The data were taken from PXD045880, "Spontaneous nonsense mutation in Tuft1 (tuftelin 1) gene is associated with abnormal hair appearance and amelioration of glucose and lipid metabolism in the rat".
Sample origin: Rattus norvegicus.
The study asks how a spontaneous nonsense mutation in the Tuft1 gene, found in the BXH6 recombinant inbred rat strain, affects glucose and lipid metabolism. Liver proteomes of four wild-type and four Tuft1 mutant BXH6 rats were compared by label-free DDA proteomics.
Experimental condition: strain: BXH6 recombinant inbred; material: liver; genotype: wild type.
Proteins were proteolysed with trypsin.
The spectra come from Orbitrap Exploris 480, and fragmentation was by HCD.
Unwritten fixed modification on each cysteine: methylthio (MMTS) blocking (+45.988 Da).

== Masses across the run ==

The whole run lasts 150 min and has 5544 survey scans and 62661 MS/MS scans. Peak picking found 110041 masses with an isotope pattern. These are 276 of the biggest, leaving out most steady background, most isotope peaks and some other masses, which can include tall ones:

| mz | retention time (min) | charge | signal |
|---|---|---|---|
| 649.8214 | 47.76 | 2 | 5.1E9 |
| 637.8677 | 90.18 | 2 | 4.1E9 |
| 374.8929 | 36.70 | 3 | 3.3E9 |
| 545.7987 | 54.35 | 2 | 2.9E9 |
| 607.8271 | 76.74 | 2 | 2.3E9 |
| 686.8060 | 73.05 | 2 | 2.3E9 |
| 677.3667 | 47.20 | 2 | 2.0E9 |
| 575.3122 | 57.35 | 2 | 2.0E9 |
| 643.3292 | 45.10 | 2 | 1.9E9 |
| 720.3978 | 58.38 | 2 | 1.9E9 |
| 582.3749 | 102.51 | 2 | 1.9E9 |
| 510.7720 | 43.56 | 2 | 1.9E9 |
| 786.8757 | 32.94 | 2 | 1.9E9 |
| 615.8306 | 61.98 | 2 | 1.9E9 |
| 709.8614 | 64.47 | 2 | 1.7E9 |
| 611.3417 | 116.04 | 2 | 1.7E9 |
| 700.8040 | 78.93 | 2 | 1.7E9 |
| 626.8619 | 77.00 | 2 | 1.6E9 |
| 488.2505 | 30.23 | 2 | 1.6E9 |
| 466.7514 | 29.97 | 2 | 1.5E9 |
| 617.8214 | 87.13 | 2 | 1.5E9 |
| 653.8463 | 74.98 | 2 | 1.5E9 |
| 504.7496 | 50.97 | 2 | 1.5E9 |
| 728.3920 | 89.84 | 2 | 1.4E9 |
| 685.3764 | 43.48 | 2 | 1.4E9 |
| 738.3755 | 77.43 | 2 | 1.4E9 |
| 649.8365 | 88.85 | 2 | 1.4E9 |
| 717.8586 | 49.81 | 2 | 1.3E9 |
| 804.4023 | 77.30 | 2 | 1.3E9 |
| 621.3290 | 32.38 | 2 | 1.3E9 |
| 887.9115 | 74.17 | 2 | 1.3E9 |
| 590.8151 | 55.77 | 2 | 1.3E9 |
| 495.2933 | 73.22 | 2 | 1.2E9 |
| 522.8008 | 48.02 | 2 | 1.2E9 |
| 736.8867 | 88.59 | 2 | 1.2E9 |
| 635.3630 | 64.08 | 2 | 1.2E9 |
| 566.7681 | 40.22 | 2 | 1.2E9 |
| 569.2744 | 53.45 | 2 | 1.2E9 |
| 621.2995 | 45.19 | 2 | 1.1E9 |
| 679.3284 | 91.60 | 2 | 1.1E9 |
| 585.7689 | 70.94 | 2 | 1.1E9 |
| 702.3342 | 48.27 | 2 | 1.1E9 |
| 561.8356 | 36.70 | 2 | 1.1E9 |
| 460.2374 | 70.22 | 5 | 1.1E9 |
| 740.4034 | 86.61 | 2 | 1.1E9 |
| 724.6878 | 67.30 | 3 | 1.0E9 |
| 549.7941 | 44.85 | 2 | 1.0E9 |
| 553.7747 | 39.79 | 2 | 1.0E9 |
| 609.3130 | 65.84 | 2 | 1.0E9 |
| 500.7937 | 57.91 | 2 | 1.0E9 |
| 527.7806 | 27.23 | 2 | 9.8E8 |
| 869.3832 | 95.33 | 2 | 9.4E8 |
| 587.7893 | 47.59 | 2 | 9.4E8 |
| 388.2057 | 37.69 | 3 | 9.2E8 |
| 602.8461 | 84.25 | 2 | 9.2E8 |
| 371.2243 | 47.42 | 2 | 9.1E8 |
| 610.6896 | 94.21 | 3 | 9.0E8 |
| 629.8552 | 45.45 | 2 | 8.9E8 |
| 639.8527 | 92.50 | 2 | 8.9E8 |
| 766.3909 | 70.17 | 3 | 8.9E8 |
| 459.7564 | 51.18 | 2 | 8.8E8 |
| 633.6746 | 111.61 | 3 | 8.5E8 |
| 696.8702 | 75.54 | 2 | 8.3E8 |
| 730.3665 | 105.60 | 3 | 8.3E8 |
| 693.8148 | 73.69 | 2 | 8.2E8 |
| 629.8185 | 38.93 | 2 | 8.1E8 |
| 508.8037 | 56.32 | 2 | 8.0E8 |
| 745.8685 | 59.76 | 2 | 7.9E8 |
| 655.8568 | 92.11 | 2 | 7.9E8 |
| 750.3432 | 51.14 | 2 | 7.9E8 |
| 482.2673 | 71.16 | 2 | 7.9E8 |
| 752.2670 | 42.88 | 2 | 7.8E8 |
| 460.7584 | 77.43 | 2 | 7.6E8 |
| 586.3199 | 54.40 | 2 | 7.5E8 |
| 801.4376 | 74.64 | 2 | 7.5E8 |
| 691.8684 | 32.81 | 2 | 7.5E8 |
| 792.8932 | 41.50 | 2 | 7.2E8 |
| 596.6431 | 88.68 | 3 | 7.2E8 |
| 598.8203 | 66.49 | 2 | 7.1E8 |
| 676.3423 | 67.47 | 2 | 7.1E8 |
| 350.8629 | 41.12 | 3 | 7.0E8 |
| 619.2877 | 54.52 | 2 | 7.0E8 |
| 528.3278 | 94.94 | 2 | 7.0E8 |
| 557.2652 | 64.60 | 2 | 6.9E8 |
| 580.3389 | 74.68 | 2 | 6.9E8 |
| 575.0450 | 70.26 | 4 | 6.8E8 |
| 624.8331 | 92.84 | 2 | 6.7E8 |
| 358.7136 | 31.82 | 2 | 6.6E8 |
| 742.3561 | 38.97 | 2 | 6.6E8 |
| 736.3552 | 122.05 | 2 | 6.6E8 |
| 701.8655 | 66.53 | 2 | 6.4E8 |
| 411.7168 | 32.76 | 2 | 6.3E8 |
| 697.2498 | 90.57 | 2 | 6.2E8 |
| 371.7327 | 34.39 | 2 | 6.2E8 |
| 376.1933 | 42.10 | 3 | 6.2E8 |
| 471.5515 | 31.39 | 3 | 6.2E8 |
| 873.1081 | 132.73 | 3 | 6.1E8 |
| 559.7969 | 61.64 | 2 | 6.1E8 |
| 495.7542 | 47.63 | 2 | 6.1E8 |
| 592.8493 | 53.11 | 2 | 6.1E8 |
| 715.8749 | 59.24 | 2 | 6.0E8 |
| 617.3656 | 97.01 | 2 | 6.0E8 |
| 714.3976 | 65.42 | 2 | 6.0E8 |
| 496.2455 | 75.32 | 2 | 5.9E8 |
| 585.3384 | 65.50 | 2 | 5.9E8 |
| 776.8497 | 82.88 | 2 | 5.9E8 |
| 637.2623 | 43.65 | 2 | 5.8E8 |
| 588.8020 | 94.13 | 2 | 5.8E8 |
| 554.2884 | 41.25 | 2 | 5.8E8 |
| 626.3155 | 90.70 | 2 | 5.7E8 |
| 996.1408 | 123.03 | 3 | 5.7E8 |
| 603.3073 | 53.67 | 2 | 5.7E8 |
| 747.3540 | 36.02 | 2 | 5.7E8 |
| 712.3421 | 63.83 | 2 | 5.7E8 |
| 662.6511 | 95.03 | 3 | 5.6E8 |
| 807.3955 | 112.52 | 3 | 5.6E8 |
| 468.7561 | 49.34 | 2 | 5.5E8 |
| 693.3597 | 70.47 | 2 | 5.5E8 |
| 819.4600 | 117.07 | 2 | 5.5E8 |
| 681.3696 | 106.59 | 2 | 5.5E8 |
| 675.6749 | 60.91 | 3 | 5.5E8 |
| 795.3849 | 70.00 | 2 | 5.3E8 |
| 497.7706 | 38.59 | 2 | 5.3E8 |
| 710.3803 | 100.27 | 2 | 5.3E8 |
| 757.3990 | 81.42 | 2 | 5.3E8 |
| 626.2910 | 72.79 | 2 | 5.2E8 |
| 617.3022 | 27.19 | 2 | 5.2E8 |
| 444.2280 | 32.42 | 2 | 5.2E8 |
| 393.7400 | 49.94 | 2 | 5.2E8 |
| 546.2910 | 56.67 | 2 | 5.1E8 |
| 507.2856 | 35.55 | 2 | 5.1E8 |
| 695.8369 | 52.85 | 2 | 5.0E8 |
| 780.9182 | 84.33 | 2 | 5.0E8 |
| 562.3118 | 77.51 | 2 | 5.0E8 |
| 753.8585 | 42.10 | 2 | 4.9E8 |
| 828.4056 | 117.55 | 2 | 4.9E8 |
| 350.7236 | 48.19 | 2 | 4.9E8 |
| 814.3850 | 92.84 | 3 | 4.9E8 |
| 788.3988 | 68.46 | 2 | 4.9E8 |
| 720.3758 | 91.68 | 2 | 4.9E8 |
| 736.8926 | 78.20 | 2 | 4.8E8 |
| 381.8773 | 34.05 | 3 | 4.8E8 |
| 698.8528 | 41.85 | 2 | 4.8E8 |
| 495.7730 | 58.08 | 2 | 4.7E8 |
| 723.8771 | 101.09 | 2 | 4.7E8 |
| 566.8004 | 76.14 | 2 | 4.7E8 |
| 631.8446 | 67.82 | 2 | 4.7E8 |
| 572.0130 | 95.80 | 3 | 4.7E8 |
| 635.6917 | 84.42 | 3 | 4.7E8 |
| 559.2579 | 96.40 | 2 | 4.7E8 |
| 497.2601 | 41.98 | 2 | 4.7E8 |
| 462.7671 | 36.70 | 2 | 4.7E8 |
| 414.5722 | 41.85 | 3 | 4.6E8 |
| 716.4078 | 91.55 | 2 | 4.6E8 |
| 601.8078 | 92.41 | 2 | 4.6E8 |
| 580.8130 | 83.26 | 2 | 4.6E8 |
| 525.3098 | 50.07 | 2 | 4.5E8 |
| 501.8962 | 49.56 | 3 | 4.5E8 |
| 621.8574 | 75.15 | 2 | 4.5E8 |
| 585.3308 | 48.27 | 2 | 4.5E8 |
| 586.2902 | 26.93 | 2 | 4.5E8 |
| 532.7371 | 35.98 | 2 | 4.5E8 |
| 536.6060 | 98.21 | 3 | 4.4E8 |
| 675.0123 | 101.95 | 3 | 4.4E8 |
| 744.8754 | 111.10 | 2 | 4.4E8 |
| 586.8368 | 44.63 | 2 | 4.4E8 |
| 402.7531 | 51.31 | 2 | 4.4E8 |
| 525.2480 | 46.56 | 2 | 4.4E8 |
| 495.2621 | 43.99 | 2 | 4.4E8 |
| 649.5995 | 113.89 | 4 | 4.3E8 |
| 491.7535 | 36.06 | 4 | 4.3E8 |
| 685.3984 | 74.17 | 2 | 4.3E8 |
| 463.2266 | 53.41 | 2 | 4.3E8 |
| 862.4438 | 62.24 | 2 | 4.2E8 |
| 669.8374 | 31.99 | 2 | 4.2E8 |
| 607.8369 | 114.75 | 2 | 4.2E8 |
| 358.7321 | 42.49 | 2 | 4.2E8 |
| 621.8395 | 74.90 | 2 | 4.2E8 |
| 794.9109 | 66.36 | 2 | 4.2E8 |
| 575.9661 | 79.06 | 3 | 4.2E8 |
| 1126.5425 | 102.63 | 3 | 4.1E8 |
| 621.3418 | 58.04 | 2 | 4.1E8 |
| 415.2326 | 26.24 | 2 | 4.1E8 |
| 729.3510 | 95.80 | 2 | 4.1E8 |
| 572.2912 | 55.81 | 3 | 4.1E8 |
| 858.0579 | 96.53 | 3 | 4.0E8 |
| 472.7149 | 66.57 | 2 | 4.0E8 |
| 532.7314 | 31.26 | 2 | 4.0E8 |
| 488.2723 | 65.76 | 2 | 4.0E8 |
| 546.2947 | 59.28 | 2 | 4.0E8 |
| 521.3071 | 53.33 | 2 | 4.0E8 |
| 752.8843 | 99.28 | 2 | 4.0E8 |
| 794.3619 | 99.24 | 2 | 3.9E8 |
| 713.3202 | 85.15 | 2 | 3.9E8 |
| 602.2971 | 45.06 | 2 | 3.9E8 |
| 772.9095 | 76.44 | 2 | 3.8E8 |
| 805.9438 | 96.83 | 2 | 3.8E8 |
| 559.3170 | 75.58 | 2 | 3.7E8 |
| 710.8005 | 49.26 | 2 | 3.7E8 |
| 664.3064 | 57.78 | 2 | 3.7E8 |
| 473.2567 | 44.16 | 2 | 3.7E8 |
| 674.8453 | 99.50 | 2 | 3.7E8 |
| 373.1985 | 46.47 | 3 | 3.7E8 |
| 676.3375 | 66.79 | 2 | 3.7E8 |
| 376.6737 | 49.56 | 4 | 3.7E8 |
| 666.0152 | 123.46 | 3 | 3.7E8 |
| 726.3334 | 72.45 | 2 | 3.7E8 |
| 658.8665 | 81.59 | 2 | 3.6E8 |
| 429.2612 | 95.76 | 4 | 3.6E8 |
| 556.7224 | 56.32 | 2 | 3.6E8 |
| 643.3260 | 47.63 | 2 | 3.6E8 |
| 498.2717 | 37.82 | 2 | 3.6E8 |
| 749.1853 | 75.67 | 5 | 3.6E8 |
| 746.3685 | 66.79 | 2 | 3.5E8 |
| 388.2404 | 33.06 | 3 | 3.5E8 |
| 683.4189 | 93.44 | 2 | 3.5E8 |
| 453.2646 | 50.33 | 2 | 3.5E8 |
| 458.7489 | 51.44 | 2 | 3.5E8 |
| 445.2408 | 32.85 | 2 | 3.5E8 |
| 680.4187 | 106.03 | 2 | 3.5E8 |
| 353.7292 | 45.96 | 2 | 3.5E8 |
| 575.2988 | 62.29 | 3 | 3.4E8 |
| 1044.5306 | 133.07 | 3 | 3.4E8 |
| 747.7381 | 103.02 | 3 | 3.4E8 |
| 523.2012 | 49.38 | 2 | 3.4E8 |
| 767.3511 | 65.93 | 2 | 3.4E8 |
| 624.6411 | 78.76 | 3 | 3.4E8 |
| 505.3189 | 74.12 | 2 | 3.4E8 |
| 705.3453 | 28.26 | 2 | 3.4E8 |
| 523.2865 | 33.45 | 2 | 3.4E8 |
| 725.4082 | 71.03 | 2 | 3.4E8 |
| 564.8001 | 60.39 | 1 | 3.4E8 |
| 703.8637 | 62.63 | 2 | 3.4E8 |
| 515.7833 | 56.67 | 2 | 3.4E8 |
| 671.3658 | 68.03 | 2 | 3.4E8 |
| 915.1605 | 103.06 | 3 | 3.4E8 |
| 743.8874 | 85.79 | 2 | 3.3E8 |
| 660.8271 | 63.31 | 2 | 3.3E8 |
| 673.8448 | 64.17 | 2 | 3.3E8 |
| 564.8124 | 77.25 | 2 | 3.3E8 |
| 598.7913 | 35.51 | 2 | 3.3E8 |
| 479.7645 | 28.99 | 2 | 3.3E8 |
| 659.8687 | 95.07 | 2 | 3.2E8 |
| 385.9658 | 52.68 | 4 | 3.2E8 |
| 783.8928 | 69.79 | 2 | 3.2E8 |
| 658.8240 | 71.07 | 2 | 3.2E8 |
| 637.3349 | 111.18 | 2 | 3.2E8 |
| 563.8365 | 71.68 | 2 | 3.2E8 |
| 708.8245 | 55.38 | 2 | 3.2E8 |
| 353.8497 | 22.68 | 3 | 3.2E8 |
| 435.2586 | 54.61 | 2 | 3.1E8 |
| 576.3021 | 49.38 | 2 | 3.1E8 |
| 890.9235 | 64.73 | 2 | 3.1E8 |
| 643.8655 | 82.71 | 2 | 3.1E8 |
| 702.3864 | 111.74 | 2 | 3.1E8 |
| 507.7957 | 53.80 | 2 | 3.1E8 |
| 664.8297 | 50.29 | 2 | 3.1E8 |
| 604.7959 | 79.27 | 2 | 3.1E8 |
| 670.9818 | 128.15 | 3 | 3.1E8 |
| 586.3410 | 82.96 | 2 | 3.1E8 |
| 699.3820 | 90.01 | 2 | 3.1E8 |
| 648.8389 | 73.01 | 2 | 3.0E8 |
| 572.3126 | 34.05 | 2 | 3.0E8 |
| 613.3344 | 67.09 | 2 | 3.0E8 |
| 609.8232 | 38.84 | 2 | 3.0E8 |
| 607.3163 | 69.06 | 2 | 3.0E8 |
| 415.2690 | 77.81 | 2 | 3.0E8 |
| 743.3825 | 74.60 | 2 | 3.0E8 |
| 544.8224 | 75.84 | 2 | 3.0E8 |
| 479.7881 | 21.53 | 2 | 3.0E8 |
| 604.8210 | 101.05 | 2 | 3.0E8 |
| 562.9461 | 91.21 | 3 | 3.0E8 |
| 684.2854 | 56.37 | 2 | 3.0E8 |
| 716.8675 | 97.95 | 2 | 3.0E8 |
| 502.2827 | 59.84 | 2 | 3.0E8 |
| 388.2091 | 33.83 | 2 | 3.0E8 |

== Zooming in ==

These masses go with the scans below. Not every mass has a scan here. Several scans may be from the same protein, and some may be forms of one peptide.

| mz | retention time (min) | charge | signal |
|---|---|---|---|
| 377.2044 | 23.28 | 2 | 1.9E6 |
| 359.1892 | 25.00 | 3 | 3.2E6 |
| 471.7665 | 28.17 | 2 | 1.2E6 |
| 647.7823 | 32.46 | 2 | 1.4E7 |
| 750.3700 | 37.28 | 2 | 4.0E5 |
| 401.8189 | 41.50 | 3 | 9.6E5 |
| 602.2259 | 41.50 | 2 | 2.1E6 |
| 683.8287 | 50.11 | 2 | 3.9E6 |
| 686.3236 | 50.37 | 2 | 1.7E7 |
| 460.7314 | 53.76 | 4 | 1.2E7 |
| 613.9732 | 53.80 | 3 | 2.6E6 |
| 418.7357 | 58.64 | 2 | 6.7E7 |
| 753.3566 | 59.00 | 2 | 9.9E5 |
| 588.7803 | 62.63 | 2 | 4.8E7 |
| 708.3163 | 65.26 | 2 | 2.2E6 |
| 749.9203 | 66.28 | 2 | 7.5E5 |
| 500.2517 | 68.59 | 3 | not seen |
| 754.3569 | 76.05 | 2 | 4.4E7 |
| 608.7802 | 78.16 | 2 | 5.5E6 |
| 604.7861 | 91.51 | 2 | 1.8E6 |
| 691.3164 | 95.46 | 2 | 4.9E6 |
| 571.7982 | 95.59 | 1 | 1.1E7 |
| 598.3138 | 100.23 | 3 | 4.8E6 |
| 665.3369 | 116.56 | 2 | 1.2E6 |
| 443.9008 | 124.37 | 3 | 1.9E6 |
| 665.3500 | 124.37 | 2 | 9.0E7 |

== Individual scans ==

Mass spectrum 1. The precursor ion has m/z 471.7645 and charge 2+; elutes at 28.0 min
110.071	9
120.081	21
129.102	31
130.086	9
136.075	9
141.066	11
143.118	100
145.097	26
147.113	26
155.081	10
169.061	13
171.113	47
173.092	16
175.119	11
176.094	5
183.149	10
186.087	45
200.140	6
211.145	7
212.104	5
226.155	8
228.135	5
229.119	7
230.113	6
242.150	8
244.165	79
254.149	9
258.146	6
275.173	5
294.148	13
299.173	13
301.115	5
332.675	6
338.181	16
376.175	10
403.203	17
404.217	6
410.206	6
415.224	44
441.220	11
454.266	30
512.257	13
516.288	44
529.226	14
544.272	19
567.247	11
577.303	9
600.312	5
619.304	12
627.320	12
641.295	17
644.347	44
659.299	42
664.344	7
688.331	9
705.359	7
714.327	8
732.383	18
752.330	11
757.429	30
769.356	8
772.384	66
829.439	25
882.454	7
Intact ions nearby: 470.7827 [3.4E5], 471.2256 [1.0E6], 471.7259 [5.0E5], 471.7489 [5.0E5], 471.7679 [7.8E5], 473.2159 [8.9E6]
Explained peaks:
  169.061 b2-NH3
  175.119 y1
  186.087 b2
  299.173 b3
  403.203 y3
  410.206 b4-NH3
  516.288 y4
  627.320 y5-NH3
  644.347 y5
  757.429 y6
Rank 1: ANLQLNNR - very likely

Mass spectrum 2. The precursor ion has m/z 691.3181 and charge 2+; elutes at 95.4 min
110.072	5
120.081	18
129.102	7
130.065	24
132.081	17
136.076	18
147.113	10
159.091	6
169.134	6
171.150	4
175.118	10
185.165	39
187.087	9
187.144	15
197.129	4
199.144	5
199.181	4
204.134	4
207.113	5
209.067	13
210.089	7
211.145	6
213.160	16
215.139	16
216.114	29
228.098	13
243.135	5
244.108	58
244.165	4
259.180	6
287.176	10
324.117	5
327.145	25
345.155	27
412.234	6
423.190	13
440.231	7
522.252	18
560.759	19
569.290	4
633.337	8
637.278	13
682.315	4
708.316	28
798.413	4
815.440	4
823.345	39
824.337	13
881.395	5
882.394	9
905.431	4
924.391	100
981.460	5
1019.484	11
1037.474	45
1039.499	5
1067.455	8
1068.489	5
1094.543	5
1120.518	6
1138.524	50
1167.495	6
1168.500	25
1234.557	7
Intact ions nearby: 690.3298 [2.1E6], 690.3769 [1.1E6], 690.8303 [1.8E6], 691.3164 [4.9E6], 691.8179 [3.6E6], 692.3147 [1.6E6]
Explained peaks:
  159.091 imm. W
  171.150 int(VV-CO)
  175.118 y1
  187.144 int(TL-CO)
  197.129 int(TL-H2O)
  199.144 int(VV)
  215.139 int(TL)
  216.114 a2
  244.108 b2
  324.117 y2
  327.145 b3-H2O
  345.155 b3
  440.231 b4-H2O
  522.252 y4
  560.759 y10-H2O++
  637.278 y5
  682.315 precursor-H2O++
  708.316 y6
  823.345 y7
  924.391 y8
  1037.474 y9
  1120.518 y10-H2O
  1138.524 y10
Rank 1: GWTLTDADVVCR - near certain

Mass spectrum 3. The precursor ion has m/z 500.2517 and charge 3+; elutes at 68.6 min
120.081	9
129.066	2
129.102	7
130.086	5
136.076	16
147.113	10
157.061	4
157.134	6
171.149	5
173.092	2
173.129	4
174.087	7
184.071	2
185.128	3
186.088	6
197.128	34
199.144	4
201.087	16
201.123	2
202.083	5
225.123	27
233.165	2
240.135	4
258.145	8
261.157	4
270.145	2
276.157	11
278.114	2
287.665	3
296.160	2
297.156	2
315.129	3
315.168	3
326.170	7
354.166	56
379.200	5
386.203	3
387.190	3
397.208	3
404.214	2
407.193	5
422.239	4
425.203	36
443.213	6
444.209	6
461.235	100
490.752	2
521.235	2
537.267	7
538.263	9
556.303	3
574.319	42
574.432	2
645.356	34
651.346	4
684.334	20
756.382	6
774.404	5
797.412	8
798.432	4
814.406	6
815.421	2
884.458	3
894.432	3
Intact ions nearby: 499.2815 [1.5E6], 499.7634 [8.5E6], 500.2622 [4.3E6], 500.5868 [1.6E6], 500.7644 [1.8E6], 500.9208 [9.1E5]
Explained peaks:
  129.102 y1-H2O
  130.086 y1-NH3
  136.076 imm. Y
  147.113 y1
  171.149 a2
  199.144 b2
  261.157 y2
  407.193 y3-NH3
  425.203 b4-H2O
  443.213 b4
  521.235 y4-NH3
  538.263 y4
  556.303 b5
  651.346 y5
  814.406 y6
Rank 1: VVEDIEYLNYNK - near certain

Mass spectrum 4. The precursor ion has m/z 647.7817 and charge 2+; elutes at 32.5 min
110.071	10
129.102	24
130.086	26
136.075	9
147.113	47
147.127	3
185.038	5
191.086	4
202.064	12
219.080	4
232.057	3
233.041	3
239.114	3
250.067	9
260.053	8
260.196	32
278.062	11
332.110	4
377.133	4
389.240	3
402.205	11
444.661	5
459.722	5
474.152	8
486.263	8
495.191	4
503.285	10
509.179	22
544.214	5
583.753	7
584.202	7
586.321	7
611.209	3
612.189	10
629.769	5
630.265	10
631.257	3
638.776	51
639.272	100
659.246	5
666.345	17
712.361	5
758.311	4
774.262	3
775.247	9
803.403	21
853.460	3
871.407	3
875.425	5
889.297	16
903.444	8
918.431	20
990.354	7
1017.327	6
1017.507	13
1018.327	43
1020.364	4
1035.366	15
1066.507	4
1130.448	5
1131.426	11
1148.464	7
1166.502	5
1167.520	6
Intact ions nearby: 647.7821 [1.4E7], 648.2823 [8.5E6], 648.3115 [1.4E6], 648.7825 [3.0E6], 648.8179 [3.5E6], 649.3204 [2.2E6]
Explained peaks:
  110.071 imm. H
  129.102 y1-H2O
  130.086 y1-NH3
  136.075 imm. Y
  147.113 y1
  250.067 a2
  260.053 b2-H2O
  260.196 y2
  278.062 b2
  377.133 b3
  389.240 y3
  402.205 y6++
  444.661 b7-H2O++
  459.722 y7++
  474.152 b4-H2O
  486.263 y4-NH3
  503.285 y4
  509.179 b8-H2O++
  544.214 int(HYNE)
  583.753 y9++
  611.209 b5-H2O
  612.189 b5-NH3
  638.776 precursor-H2O++
  639.272 precursor-NH3++
  666.345 y5
  774.262 b6-H2O
  775.247 b6-NH3
  803.403 y6
  889.297 b7-NH3
  918.431 y7
  1017.507 y8
  1018.327 b8-NH3
  1035.366 b8
  1130.448 b9-H2O
  1131.426 b9-NH3
  1148.464 b9
  1166.502 y9
Rank 1: QCVDHYNEIK - near certain

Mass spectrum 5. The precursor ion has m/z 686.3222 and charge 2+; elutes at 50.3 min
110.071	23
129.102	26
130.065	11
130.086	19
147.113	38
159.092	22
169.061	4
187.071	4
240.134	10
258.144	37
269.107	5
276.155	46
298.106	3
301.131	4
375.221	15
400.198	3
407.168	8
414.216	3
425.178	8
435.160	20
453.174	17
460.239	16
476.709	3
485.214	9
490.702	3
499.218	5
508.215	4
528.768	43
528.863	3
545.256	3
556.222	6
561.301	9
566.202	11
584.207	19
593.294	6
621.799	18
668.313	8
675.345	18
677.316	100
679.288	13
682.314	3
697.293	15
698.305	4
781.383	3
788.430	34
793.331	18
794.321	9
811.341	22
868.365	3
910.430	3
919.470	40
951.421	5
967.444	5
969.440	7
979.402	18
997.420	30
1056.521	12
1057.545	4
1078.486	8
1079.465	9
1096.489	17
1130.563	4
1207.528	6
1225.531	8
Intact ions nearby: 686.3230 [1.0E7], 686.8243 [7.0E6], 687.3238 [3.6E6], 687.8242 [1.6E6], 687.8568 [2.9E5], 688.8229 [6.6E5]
Explained peaks:
  110.071 imm. H
  129.102 y1-H2O
  130.086 y1-NH3
  147.113 y1
  159.092 imm. W
  169.061 b2-H2O
  187.071 b2
  258.144 y2-H2O
  269.107 int(HM)
  276.155 y2
  298.106 b3-H2O
  301.131 int(NW)
  375.221 y3
  400.198 int(NWV)
  414.216 int(INW)
  425.178 a4
  435.160 b4-H2O
  453.174 b4
  460.239 y7++
  490.702 b8-NH3++
  499.218 b8++
  528.768 y8++
  545.256 int(MINW)
  556.222 a5
  561.301 y4
  566.202 b5-H2O
  584.207 b5
  593.294 y9++
  621.799 y10++
  675.345 y5
  677.316 precursor-H2O++
  679.288 b6-H2O
  697.293 b6
  788.430 y6
  793.331 b7-H2O
  794.321 b7-NH3
  811.341 b7
  919.470 y7
  979.402 b8-H2O
  997.420 b8
  1056.521 y8
  1078.486 b9-H2O
  1079.465 b9-NH3
  1096.489 b9
  1207.528 b10-H2O
  1225.531 b10
Rank 1: EGEHMINWVEK - near certain

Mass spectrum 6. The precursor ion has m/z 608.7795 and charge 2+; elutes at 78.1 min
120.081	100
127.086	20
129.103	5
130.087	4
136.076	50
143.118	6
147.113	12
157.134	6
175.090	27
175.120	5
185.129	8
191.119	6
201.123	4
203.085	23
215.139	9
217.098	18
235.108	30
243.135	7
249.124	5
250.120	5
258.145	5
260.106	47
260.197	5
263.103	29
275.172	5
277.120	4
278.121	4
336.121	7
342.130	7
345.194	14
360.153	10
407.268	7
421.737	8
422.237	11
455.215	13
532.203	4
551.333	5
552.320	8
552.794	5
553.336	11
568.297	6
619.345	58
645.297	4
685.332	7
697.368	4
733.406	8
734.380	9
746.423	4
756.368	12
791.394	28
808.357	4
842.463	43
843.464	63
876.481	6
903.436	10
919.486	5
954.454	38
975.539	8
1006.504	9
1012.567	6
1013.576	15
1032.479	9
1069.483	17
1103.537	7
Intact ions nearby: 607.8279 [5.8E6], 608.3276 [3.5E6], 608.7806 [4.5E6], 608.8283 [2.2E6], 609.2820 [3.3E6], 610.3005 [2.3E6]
Explained peaks:
  120.081 imm. F
  129.103 y1-H2O
  130.087 y1-NH3
  136.076 imm. Y
  147.113 y1
  235.108 a2
  260.197 y2
  263.103 b2
  336.121 int(DYG)
  360.153 int(PDF)
  407.268 y3
  619.345 y5
  791.394 y7
  954.454 y8
  1069.483 y9
Rank 1: FDYGDPDFIK - near certain

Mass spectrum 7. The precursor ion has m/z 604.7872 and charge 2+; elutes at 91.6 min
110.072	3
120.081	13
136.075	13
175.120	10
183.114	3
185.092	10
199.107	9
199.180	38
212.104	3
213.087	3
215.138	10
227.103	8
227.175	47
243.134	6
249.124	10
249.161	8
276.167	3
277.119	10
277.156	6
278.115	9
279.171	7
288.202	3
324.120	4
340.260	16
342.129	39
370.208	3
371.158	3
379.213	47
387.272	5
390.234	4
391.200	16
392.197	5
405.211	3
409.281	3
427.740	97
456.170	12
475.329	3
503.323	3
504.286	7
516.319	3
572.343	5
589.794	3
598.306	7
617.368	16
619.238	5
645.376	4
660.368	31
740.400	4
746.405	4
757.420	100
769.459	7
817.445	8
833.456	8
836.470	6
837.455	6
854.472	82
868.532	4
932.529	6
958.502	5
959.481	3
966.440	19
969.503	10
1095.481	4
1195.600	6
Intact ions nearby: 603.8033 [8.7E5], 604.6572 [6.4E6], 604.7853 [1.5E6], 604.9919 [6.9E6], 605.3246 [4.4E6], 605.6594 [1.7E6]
Explained peaks:
  175.120 y1
  215.138 a2
  243.134 b2
  276.167 y2
  405.211 y3
  746.405 y6
  817.445 y7
  966.440 y8
  1095.481 y9
Rank 1: LECADLLETR - very likely
Probably co-isolated: LLIYNPEDPPGSEVLR, charge 3, m/z 604.66; its peaks: b2 227.175, y2 288.202, b3 340.260, y3 387.272, b4 503.323, y4 516.319, b5 617.368, y6 660.368, y7 757.420, y8 854.472, y9 969.503, y11 1195.600

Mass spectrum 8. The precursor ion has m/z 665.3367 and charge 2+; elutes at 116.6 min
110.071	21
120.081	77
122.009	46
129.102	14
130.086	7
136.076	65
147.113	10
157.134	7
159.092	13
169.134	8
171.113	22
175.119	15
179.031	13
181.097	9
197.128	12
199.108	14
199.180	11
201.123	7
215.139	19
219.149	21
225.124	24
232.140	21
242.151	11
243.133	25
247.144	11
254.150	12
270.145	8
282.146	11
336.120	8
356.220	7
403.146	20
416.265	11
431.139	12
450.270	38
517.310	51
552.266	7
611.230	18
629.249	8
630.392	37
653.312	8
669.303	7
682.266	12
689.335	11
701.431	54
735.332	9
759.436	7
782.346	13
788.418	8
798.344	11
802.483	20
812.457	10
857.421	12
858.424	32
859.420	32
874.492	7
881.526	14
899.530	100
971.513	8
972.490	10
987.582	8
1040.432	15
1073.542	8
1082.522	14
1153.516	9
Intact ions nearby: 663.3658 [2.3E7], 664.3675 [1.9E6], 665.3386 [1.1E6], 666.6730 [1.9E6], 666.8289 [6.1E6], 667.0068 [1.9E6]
Explained peaks:
  175.119 y1
  197.128 a2
  225.124 b2
  232.140 y2
  242.151 int(AIG)
  254.150 a3
  270.145 int(PTA)
  282.146 b3
  403.146 a4
  416.265 y4
  431.139 b4
  450.270 y9++
  517.310 y5
  611.230 b6-H2O
  629.249 b6
  630.392 y6
  682.266 b7-H2O
  701.431 y7
  802.483 y8
  881.526 y9-H2O
  899.530 y9
Rank 1: [-17.0265]-QLGCPTAITAIGR - near certain

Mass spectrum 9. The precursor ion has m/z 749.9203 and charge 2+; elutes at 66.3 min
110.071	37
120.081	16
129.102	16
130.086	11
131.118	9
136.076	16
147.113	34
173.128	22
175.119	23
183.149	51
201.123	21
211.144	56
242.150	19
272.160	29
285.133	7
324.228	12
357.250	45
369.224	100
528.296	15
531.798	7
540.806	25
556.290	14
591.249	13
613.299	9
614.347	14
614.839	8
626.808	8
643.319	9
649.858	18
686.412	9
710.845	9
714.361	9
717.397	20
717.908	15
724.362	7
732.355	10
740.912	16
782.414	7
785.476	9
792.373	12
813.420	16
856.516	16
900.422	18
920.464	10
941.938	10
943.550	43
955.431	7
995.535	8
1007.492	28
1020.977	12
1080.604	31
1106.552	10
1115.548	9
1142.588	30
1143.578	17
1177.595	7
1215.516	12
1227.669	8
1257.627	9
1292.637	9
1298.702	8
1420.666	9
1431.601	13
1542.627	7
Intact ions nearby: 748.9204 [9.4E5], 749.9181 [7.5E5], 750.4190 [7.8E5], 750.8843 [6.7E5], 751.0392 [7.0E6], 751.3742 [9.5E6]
Explained peaks:
  110.071 imm. H
  120.081 imm. F
  129.102 y1-H2O
  130.086 y1-NH3
  147.113 y1
  173.128 a2
  183.149 int(PI-CO)
  201.123 b2
  211.144 int(PI)
  272.160 b3
  285.133 int(FH)
  357.250 y3
  528.296 a5
  531.798 y10-H2O++
  540.806 y10++
  556.290 b5
  614.347 y11++
  643.319 b6
  649.858 y12++
  686.412 y6
  714.361 b7
  740.912 precursor-H2O++
  785.476 y7
  813.420 b8
  856.516 y8
  943.550 y9
  995.535 b10-H2O
  1080.604 y10
  1142.588 b11
  1227.669 y11
  1298.702 y12
Rank 1: SIAFHSAVSLEPIK - near certain

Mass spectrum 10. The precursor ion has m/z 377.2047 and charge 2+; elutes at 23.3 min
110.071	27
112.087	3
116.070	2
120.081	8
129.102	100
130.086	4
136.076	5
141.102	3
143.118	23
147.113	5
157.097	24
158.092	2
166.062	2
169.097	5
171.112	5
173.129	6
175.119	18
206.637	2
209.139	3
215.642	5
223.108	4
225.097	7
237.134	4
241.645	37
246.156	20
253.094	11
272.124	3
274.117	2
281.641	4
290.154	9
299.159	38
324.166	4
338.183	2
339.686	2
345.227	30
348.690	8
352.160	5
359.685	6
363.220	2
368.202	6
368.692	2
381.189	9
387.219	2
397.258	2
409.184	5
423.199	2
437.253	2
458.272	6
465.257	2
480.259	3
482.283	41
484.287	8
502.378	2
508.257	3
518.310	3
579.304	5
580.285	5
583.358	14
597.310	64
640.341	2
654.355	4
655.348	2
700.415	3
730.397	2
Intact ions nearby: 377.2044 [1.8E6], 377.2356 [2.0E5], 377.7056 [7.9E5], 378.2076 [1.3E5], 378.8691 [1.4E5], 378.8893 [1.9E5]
Explained peaks: no ion series assigned
Rank 1: unassigned

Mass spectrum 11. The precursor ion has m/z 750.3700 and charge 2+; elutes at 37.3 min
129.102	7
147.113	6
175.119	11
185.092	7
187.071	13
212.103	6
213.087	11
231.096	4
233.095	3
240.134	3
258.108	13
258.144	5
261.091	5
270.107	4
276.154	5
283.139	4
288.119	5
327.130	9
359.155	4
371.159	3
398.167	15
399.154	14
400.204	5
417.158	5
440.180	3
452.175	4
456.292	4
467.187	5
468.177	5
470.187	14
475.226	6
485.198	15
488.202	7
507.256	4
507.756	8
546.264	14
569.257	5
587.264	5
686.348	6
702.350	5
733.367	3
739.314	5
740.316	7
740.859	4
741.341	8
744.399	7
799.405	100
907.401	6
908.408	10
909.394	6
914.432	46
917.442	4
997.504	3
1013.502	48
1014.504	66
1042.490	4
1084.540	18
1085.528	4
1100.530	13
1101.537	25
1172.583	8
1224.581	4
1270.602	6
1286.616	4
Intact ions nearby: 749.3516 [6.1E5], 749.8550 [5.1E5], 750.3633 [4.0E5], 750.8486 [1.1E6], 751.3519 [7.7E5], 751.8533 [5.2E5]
Against scan 5, the neutral mass is about 128.10 Da heavier. Recurring here: that scan's y1 and y2. Moved by the same mass: that scan's b9 to 1224.581 (b10 here).
Explained peaks:
  129.102 y1-H2O
  147.113 y1
  240.134 b2-H2O
  258.144 b2
  276.154 y2
  1224.581 b10
Rank 1: KEGEHMINWVEK - very likely
Probably co-isolated: DPNASPGDAGEQAIR, charge 2, m/z 749.35; its peaks: y1 175.119, b2 213.087, b3 327.130, b4 398.167, b5 485.198, y7 744.399, y10 1013.502, y11 1100.530

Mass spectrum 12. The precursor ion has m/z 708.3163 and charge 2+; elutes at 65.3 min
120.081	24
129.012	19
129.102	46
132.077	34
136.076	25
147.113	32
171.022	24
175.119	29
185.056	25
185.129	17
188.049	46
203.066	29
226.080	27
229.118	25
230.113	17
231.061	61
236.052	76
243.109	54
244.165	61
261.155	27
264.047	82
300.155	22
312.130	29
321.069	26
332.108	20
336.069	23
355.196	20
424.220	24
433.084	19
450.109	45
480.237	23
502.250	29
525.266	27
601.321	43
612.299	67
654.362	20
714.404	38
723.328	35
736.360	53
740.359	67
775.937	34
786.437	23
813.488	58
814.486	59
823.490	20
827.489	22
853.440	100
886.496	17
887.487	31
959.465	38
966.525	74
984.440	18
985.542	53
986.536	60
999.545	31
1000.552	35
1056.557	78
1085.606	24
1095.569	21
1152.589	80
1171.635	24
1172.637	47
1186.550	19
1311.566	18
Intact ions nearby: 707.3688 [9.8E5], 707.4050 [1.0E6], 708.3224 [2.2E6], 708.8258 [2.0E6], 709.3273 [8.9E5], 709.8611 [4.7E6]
Explained peaks:
  129.102 y1-H2O
  136.076 imm. Y
  147.113 y1
  236.052 a2
  261.155 y2
  264.047 b2
  300.155 int(GEL)
  321.069 b3
  336.069 int(CGE)
  424.220 y3
  433.084 b4-NH3
  450.109 b4
  525.266 y4
  612.299 y5
  723.328 y6-NH3
  740.359 y6
  853.440 y7
  966.525 y8
  1095.569 y9
  1152.589 y10
Rank 1: NCGELLQSTYNK - near certain

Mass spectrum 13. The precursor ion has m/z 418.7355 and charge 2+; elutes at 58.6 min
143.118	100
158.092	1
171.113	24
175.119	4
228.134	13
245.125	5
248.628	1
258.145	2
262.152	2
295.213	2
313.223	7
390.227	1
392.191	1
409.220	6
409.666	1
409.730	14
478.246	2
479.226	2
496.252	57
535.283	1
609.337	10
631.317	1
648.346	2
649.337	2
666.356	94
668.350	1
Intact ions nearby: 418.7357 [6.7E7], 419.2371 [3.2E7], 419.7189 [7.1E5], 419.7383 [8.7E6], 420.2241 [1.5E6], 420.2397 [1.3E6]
Explained peaks:
  143.118 a2
  158.092 y1-NH3
  171.113 b2
  175.119 y1
  228.134 b3
  245.125 y2-NH3
  248.628 y4++
  258.145 int(GIS)
  262.152 y2
  390.227 y7++
  392.191 y3-NH3
  409.220 y3
  409.730 precursor-H2O++
  478.246 y4-H2O
  479.226 y4-NH3
  496.252 y4
  609.337 y5
  648.346 y6-H2O
  649.337 y6-NH3
  666.356 y6
Rank 1: GLGISFSR - near certain

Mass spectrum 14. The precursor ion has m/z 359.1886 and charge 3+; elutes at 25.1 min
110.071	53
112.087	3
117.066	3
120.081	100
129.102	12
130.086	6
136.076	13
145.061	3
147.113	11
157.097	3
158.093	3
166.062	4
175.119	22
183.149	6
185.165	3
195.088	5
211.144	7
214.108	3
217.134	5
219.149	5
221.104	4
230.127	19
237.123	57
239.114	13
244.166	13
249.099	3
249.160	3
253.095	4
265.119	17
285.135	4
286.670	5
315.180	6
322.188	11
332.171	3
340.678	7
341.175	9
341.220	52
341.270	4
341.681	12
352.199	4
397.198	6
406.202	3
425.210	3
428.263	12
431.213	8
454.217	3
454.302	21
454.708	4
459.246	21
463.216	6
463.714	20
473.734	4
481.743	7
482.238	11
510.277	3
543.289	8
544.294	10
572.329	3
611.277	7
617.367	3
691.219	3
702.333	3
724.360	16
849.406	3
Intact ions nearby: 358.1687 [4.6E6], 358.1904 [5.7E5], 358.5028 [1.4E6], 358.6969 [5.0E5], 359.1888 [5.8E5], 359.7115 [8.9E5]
Explained peaks:
  110.071 imm. H
  112.087 imm. R-NH3
  136.076 imm. Y
  158.093 y1-NH3
  175.119 y1
  352.199 b3
  425.210 y3
  431.213 y7++
  481.743 y8++
  482.238 y4
  611.277 y5
  724.360 y6
Rank 1: ITHLEGSYR - near certain

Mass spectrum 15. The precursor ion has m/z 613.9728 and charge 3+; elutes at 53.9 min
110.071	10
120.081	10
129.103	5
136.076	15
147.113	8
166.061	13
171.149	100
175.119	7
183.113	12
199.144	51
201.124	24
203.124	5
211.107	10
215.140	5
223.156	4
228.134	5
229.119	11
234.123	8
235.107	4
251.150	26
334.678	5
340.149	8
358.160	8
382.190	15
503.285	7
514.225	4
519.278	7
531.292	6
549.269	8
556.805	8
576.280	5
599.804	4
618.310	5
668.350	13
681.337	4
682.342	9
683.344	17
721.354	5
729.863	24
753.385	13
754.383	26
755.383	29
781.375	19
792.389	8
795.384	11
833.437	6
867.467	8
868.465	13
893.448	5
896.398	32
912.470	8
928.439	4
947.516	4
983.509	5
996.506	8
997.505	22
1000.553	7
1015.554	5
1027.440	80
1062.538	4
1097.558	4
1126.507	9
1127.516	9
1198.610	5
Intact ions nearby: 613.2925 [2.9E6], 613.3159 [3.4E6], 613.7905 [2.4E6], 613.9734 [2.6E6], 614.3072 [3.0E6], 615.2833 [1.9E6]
Explained peaks:
  110.071 imm. H
  136.076 imm. Y
  175.119 y1
  223.156 a2
  251.150 b2
  334.678 y5++
  382.190 b3
  531.292 y4
  576.280 y14+++
  599.804 y10++
  668.350 y5
  681.337 y11++
  721.354 y12-NH3++
  729.863 y12++
  795.384 y13++
  912.470 y7
  928.439 b8
  983.509 y8
  1097.558 y9
  1198.610 y10
Rank 1: IHMPYTNAMIHEVQR - near certain

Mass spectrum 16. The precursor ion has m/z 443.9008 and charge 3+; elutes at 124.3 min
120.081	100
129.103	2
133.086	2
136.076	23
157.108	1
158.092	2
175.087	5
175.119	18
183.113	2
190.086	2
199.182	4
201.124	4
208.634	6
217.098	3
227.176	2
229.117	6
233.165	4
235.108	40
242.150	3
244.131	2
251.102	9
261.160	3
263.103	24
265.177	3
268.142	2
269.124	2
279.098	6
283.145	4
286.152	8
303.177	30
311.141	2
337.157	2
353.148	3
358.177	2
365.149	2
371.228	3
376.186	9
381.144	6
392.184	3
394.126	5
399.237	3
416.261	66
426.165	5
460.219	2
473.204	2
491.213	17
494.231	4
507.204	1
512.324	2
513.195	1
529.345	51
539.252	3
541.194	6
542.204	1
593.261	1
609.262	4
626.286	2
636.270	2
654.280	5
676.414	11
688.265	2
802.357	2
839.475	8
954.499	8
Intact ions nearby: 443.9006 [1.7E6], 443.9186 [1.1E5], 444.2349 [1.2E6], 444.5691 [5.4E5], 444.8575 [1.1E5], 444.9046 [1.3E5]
Explained peaks:
  120.081 imm. F
  136.076 imm. Y
  157.108 y1-H2O
  158.092 y1-NH3
  175.119 y1
  199.182 int(LI-CO)
  201.124 int(ID-CO)
  208.634 y3++
  227.176 int(LI)
  229.117 int(ID)
  233.165 int(FI-CO)
  235.108 a2
  242.150 int(IQ)
  251.102 int(DY-CO)
  261.160 int(FI)
  263.103 b2
  265.177 y4++
  279.098 int(DY)
  283.145 int(YF-CO)
  286.152 y2-NH3
  303.177 y2
  311.141 int(YF)
  358.177 b3-H2O
  376.186 b3
  392.184 int(IDY)
  399.237 y3-NH3
  416.261 y3
  426.165 int(DYF)
  473.204 b4-H2O
  491.213 b4
  512.324 y4-NH3
  529.345 y4
  539.252 int(FIDY)
  626.286 a5
  636.270 b5-H2O
  654.280 b5
  676.414 y5
  839.475 y6
  954.499 y7
Rank 1: DFIDYFLIQR - near certain

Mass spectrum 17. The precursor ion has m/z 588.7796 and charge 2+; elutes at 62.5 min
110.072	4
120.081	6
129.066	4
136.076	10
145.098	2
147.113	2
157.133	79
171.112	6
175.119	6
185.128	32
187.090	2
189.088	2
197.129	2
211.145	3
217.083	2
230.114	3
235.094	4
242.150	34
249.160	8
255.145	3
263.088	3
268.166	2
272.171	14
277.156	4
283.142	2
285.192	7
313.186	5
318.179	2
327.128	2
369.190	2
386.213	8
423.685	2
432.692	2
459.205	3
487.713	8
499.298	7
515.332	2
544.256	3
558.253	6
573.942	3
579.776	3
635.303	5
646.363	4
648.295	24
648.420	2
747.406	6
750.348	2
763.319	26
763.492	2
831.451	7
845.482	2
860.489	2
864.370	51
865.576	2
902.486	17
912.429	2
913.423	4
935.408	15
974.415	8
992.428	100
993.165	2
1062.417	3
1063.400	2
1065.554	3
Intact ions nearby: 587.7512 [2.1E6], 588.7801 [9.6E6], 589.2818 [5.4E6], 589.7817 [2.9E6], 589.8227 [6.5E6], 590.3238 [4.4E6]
Explained peaks:
  129.066 int(GA)
  157.133 a2
  171.112 int(LG)
  175.119 y1
  185.128 b2
  189.088 int(TD-CO)
  217.083 int(TD)
  230.114 int(GAT)
  235.094 int(CL-CO)
  242.150 b3
  255.145 y2-NH3
  263.088 int(CL)
  272.171 y2
  285.192 a4
  313.186 b4
  369.190 y3-NH3
  386.213 y3
  423.685 y7-H2O++
  432.692 y7++
  459.205 y8-H2O++
  487.713 y9-H2O++
  499.298 y4
  544.256 y10-H2O++
  579.776 precursor-H2O++
  648.295 y5
  763.319 y6
  864.370 y7
  935.408 y8
  974.415 y9-H2O
  992.428 y9
Rank 1: ALGATDCLNPR - near certain

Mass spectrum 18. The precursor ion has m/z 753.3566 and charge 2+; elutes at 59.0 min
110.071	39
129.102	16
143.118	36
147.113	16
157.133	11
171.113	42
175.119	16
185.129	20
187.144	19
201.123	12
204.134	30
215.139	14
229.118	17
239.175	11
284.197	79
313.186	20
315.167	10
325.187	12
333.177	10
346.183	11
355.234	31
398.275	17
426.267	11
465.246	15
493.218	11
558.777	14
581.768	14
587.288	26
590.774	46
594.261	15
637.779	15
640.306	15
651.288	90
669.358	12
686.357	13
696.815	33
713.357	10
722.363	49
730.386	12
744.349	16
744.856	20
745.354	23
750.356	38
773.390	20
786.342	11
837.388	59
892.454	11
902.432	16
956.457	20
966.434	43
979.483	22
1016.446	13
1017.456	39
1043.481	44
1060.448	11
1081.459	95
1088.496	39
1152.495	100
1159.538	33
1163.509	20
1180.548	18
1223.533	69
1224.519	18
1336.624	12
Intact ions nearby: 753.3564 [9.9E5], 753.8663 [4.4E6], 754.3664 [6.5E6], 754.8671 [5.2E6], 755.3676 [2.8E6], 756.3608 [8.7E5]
Explained peaks:
  110.071 imm. H
  129.102 y1-H2O
  147.113 y1
  187.144 a2
  204.134 y2
  215.139 b2
  315.167 y3-H2O
  325.187 b3-H2O
  333.177 y3
  637.779 y10-NH3++
  696.815 y11++
  713.357 y6-NH3
  730.386 y6
  744.349 precursor-H2O++
  744.856 precursor-H2O++ isotope
  745.354 precursor-H2O++ 2nd isotope
  1016.446 y8
  1060.448 b8
  1163.509 y9
Rank 1: ITQFCHHFLEGK - near certain

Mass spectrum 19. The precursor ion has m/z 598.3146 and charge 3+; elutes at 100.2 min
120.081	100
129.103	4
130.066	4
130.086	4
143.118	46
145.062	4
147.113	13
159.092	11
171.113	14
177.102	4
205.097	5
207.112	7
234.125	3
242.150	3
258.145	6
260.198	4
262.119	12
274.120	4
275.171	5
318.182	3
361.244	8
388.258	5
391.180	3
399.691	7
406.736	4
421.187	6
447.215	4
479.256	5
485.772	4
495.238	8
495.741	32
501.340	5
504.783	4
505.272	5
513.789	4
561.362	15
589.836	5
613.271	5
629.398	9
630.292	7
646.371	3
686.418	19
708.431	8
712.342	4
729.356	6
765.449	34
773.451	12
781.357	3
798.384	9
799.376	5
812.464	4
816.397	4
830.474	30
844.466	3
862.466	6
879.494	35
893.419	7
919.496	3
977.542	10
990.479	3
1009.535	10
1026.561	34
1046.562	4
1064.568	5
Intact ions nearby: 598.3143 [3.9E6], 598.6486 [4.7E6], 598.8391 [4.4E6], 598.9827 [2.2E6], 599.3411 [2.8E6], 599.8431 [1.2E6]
Explained peaks:
  120.081 imm. F
  129.103 y1-H2O
  130.086 y1-NH3
  145.062 int(GS)
  147.113 y1
  159.092 imm. W
  177.102 int(FG-CO)
  205.097 int(FG)
  242.150 int(LQ)
  258.145 y2-NH3
  274.120 b2
  275.171 y2
  388.258 y3
  406.736 y9-H2O++
  501.340 y4
  629.398 y6
  630.292 b5
  686.418 y7
  729.356 b6
  773.451 y8
  798.384 b7-H2O
  812.464 y9-H2O
  816.397 b7
  830.474 y9
  977.542 y10
  1046.562 y11-H2O
  1064.568 y11
Rank 1: WSIENVSFGSGGALLQK - near certain
Probably co-isolated: GIFNGFSITLK, charge 2, m/z 598.84; its peaks: b2 171.113, y2 260.198, b3 318.182, y3 361.244, y5 561.362, y6 708.431, y7 765.449, y8 879.494, y9 1026.561

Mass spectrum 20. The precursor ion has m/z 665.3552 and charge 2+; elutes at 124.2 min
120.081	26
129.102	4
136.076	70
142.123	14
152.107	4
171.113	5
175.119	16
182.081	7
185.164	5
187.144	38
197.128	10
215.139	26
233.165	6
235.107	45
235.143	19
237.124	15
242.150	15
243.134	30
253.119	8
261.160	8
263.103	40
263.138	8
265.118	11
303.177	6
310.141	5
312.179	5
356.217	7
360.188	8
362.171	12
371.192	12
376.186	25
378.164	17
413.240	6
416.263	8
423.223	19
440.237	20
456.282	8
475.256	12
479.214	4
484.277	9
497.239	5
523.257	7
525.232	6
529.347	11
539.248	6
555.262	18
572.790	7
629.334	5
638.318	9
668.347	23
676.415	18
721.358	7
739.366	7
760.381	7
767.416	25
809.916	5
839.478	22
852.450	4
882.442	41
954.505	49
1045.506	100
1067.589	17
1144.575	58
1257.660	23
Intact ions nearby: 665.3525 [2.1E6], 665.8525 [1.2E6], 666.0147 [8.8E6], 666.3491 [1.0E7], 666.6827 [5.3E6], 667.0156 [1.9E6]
Same neutral mass as scan 16, in a different charge state and at about the same time. Shared peaks include scan 16's b3, y1, y2, y3, y4, y5, y6 and y7.
Explained peaks:
  120.081 imm. F
  136.076 imm. Y
  175.119 y1
  235.107 a2
  263.103 b2
  303.177 y2
  376.186 b3
  416.263 y3
  529.347 y4
  539.248 int(FIDY)
  676.415 y5
  839.478 y6
  954.505 y7
  1067.589 y8
Rank 1: DFIDYFLIQR - very likely

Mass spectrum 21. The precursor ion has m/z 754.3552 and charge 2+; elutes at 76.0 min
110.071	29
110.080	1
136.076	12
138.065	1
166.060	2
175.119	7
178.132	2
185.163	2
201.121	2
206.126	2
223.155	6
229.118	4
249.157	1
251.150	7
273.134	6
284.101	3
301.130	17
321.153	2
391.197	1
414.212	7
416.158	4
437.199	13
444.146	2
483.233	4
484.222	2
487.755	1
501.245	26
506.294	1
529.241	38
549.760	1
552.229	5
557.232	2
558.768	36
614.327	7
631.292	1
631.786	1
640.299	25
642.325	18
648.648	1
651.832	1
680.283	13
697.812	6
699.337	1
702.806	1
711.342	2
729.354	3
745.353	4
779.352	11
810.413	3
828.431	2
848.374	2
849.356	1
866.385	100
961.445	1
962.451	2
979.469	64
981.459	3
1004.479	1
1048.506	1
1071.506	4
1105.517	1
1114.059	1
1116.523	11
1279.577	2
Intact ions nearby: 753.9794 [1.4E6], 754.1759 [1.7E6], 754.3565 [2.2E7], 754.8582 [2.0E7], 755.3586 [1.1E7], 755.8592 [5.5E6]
Explained peaks:
  110.071 imm. H
  136.076 imm. Y
  175.119 y1
  201.121 a2
  223.155 int(HI-CO)
  229.118 b2
  251.150 int(HI)
  273.134 int(YH-CO)
  301.130 int(YH)
  414.212 int(YHI)
  416.158 int(DYH)
  437.199 y3
  501.245 a4
  529.241 b4
  549.760 y9-H2O++
  552.229 y4
  558.768 y9++
  614.327 a5
  631.292 y10-H2O++
  631.786 y10-NH3++
  640.299 y10++
  642.325 b5
  680.283 y5
  697.812 y11++
  711.342 b6-H2O
  729.354 b6
  745.353 precursor-H2O++
  779.352 y6
  810.413 b7-H2O
  828.431 b7
  848.374 y7-H2O
  849.356 y7-NH3
  866.385 y7
  962.451 y8-NH3
  979.469 y8
  1071.506 b9
  1116.523 y9
Rank 1: LDYHISVQDMMR - near certain

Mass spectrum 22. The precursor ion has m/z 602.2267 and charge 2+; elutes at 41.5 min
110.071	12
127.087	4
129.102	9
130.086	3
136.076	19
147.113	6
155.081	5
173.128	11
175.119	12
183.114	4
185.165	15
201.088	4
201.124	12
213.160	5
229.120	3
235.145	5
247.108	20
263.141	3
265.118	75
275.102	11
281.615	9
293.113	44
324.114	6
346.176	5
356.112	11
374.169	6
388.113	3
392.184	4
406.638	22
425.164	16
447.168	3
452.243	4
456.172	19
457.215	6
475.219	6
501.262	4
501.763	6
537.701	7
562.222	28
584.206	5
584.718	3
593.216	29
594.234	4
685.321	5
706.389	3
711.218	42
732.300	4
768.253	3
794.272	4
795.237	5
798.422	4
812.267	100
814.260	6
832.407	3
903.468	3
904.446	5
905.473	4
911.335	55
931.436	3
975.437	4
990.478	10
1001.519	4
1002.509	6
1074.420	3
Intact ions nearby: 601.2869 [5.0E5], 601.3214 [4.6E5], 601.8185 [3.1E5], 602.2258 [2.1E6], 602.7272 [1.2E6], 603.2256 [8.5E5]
Explained peaks:
  110.071 imm. H
  136.076 imm. Y
  173.128 int(VT-CO)
  175.119 y1
  183.114 int(VT-H2O)
  201.124 int(VT)
  235.145 int(YV-CO)
  263.141 int(YV)
  265.118 a2
  275.102 b2-H2O
  281.615 y4++
  293.113 b2
  324.114 y2
  356.112 y5++
  374.169 b3-H2O
  388.113 int(TCH)
  392.184 b3
  406.638 y6++
  425.164 y3
  447.168 y7-H2O++
  456.172 y7++
  475.219 b4-H2O
  537.701 y8++
  562.222 y4
  593.216 precursor-H2O++
  711.218 y5
  795.237 y6-NH3
  812.267 y6
  911.335 y7
Rank 1: EYVTCHTCR - near certain

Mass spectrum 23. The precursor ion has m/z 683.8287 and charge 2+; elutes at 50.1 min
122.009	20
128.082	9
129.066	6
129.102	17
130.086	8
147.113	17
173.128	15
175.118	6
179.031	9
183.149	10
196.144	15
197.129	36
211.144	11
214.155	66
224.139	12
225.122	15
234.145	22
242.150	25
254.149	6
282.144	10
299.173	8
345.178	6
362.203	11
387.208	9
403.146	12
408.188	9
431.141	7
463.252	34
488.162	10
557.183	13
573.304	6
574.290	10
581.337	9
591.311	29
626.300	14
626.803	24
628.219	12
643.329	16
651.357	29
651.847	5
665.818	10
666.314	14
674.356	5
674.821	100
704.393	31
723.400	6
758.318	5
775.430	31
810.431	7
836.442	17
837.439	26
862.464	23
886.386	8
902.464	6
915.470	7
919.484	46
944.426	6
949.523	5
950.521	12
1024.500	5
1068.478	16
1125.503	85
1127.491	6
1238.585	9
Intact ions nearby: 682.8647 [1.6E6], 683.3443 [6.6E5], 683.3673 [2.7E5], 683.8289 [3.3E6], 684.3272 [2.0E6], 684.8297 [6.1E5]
Explained peaks:
  129.102 y1-H2O
  130.086 y1-NH3
  147.113 y1
  214.155 a2
  224.139 b2-H2O
  225.122 b2-NH3
  234.145 y2
  242.150 b2
  282.144 b3-NH3
  299.173 b3
  345.178 y3-NH3
  362.203 y3
  431.141 b4-NH3
  463.252 y4
  488.162 b5-NH3
  573.304 y5-H2O
  591.311 y5
  674.821 precursor-H2O++
  704.393 y6
  775.430 y7
  862.464 y8
  886.386 b9-H2O
  902.464 y9-NH3
  919.484 y9
  1068.478 y10
  1125.503 y11
  1238.585 y12
Rank 1: QLGCGSALQTQSK - near certain

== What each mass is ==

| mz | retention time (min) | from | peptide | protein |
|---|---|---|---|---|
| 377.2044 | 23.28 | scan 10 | unknown | - |
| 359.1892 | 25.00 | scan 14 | ITHLEGSYR | Cgnl1 |
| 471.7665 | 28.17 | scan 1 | ANLQLNNR | Cgnl1 |
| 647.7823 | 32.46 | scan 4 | QCVDHYNEIK | Ndufa10 |
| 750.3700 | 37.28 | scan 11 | KEGEHMINWVEK | Atp5pb |
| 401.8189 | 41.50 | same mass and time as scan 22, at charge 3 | EYVTCHTCR | Eif2s2 |
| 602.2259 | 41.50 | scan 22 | EYVTCHTCR | Eif2s2 |
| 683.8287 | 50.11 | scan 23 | QLGCGSALQTQSK | Cd163 |
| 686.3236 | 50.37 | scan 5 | EGEHMINWVEK | Atp5pb |
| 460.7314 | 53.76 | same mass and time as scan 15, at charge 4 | IHMPYTNAMIHEVQR | Cyp2c12 |
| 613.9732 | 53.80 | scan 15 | IHMPYTNAMIHEVQR | Cyp2c12 |
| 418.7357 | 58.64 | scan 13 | GLGISFSR | Cyp2c12 |
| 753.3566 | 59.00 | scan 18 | ITQFCHHFLEGK | P4hb |
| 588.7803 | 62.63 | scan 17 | ALGATDCLNPR | Adh4 |
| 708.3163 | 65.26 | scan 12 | NCGELLQSTYNK | Dap3 |
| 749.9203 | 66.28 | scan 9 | SIAFHSAVSLEPIK | Strap |
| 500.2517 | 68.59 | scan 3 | VVEDIEYLNYNK | Ndufa10 |
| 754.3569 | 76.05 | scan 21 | LDYHISVQDMMR | Atp5pb |
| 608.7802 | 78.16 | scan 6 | FDYGDPDFIK | Cyp2d3 |
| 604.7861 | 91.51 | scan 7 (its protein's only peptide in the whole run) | LECADLLETR | Dars2 (rests on one peptide) |
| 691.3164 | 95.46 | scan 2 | GWTLTDADVVCR | Cd163 |
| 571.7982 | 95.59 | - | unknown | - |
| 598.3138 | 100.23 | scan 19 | WSIENVSFGSGGALLQK | Nampt |
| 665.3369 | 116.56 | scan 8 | [-17.0265]-QLGCPTAITAIGR | Cd163 |
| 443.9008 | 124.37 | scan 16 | DFIDYFLIQR | Cyp2c12 |
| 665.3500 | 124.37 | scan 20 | DFIDYFLIQR | Cyp2c12 |

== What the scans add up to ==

- Scans 1 and 14: 2 peptides of Cingulin-like 1 (Cgnl1, A0ABK0LKA5). These scans cover residues 1126-1134 and 1163-1170 of its 1294 residues.
- Scans 2, 8 and 23: 3 peptides of Scavenger receptor cysteine-rich type 1 protein M130 (Cd163, A0A0G2JVY2). These scans cover residues 305-317 and 400-424 of its 1151 residues.
- Scans 3 and 4: 2 peptides of NADH dehydrogenase [ubiquinone] 1 alpha subcomplex subunit 10, mitochondrial (Ndufa10, Q561S0). These scans cover residues 182-191 and 269-280 of its 355 residues.
- Scans 5, 11 and 21: 3 peptides of ATP synthase peripheral stalk subunit b, mitochondrial (Atp5pb, P19511). These scans cover residues 197-208 and 210-221 of its 256 residues.
- Scans 13, 15, 16 and 20: 3 peptides of Cytochrome P450 2C12, female-specific (Cyp2c12, P11510). These scans cover residues 109-116, 262-271 and 343-357 of its 490 residues.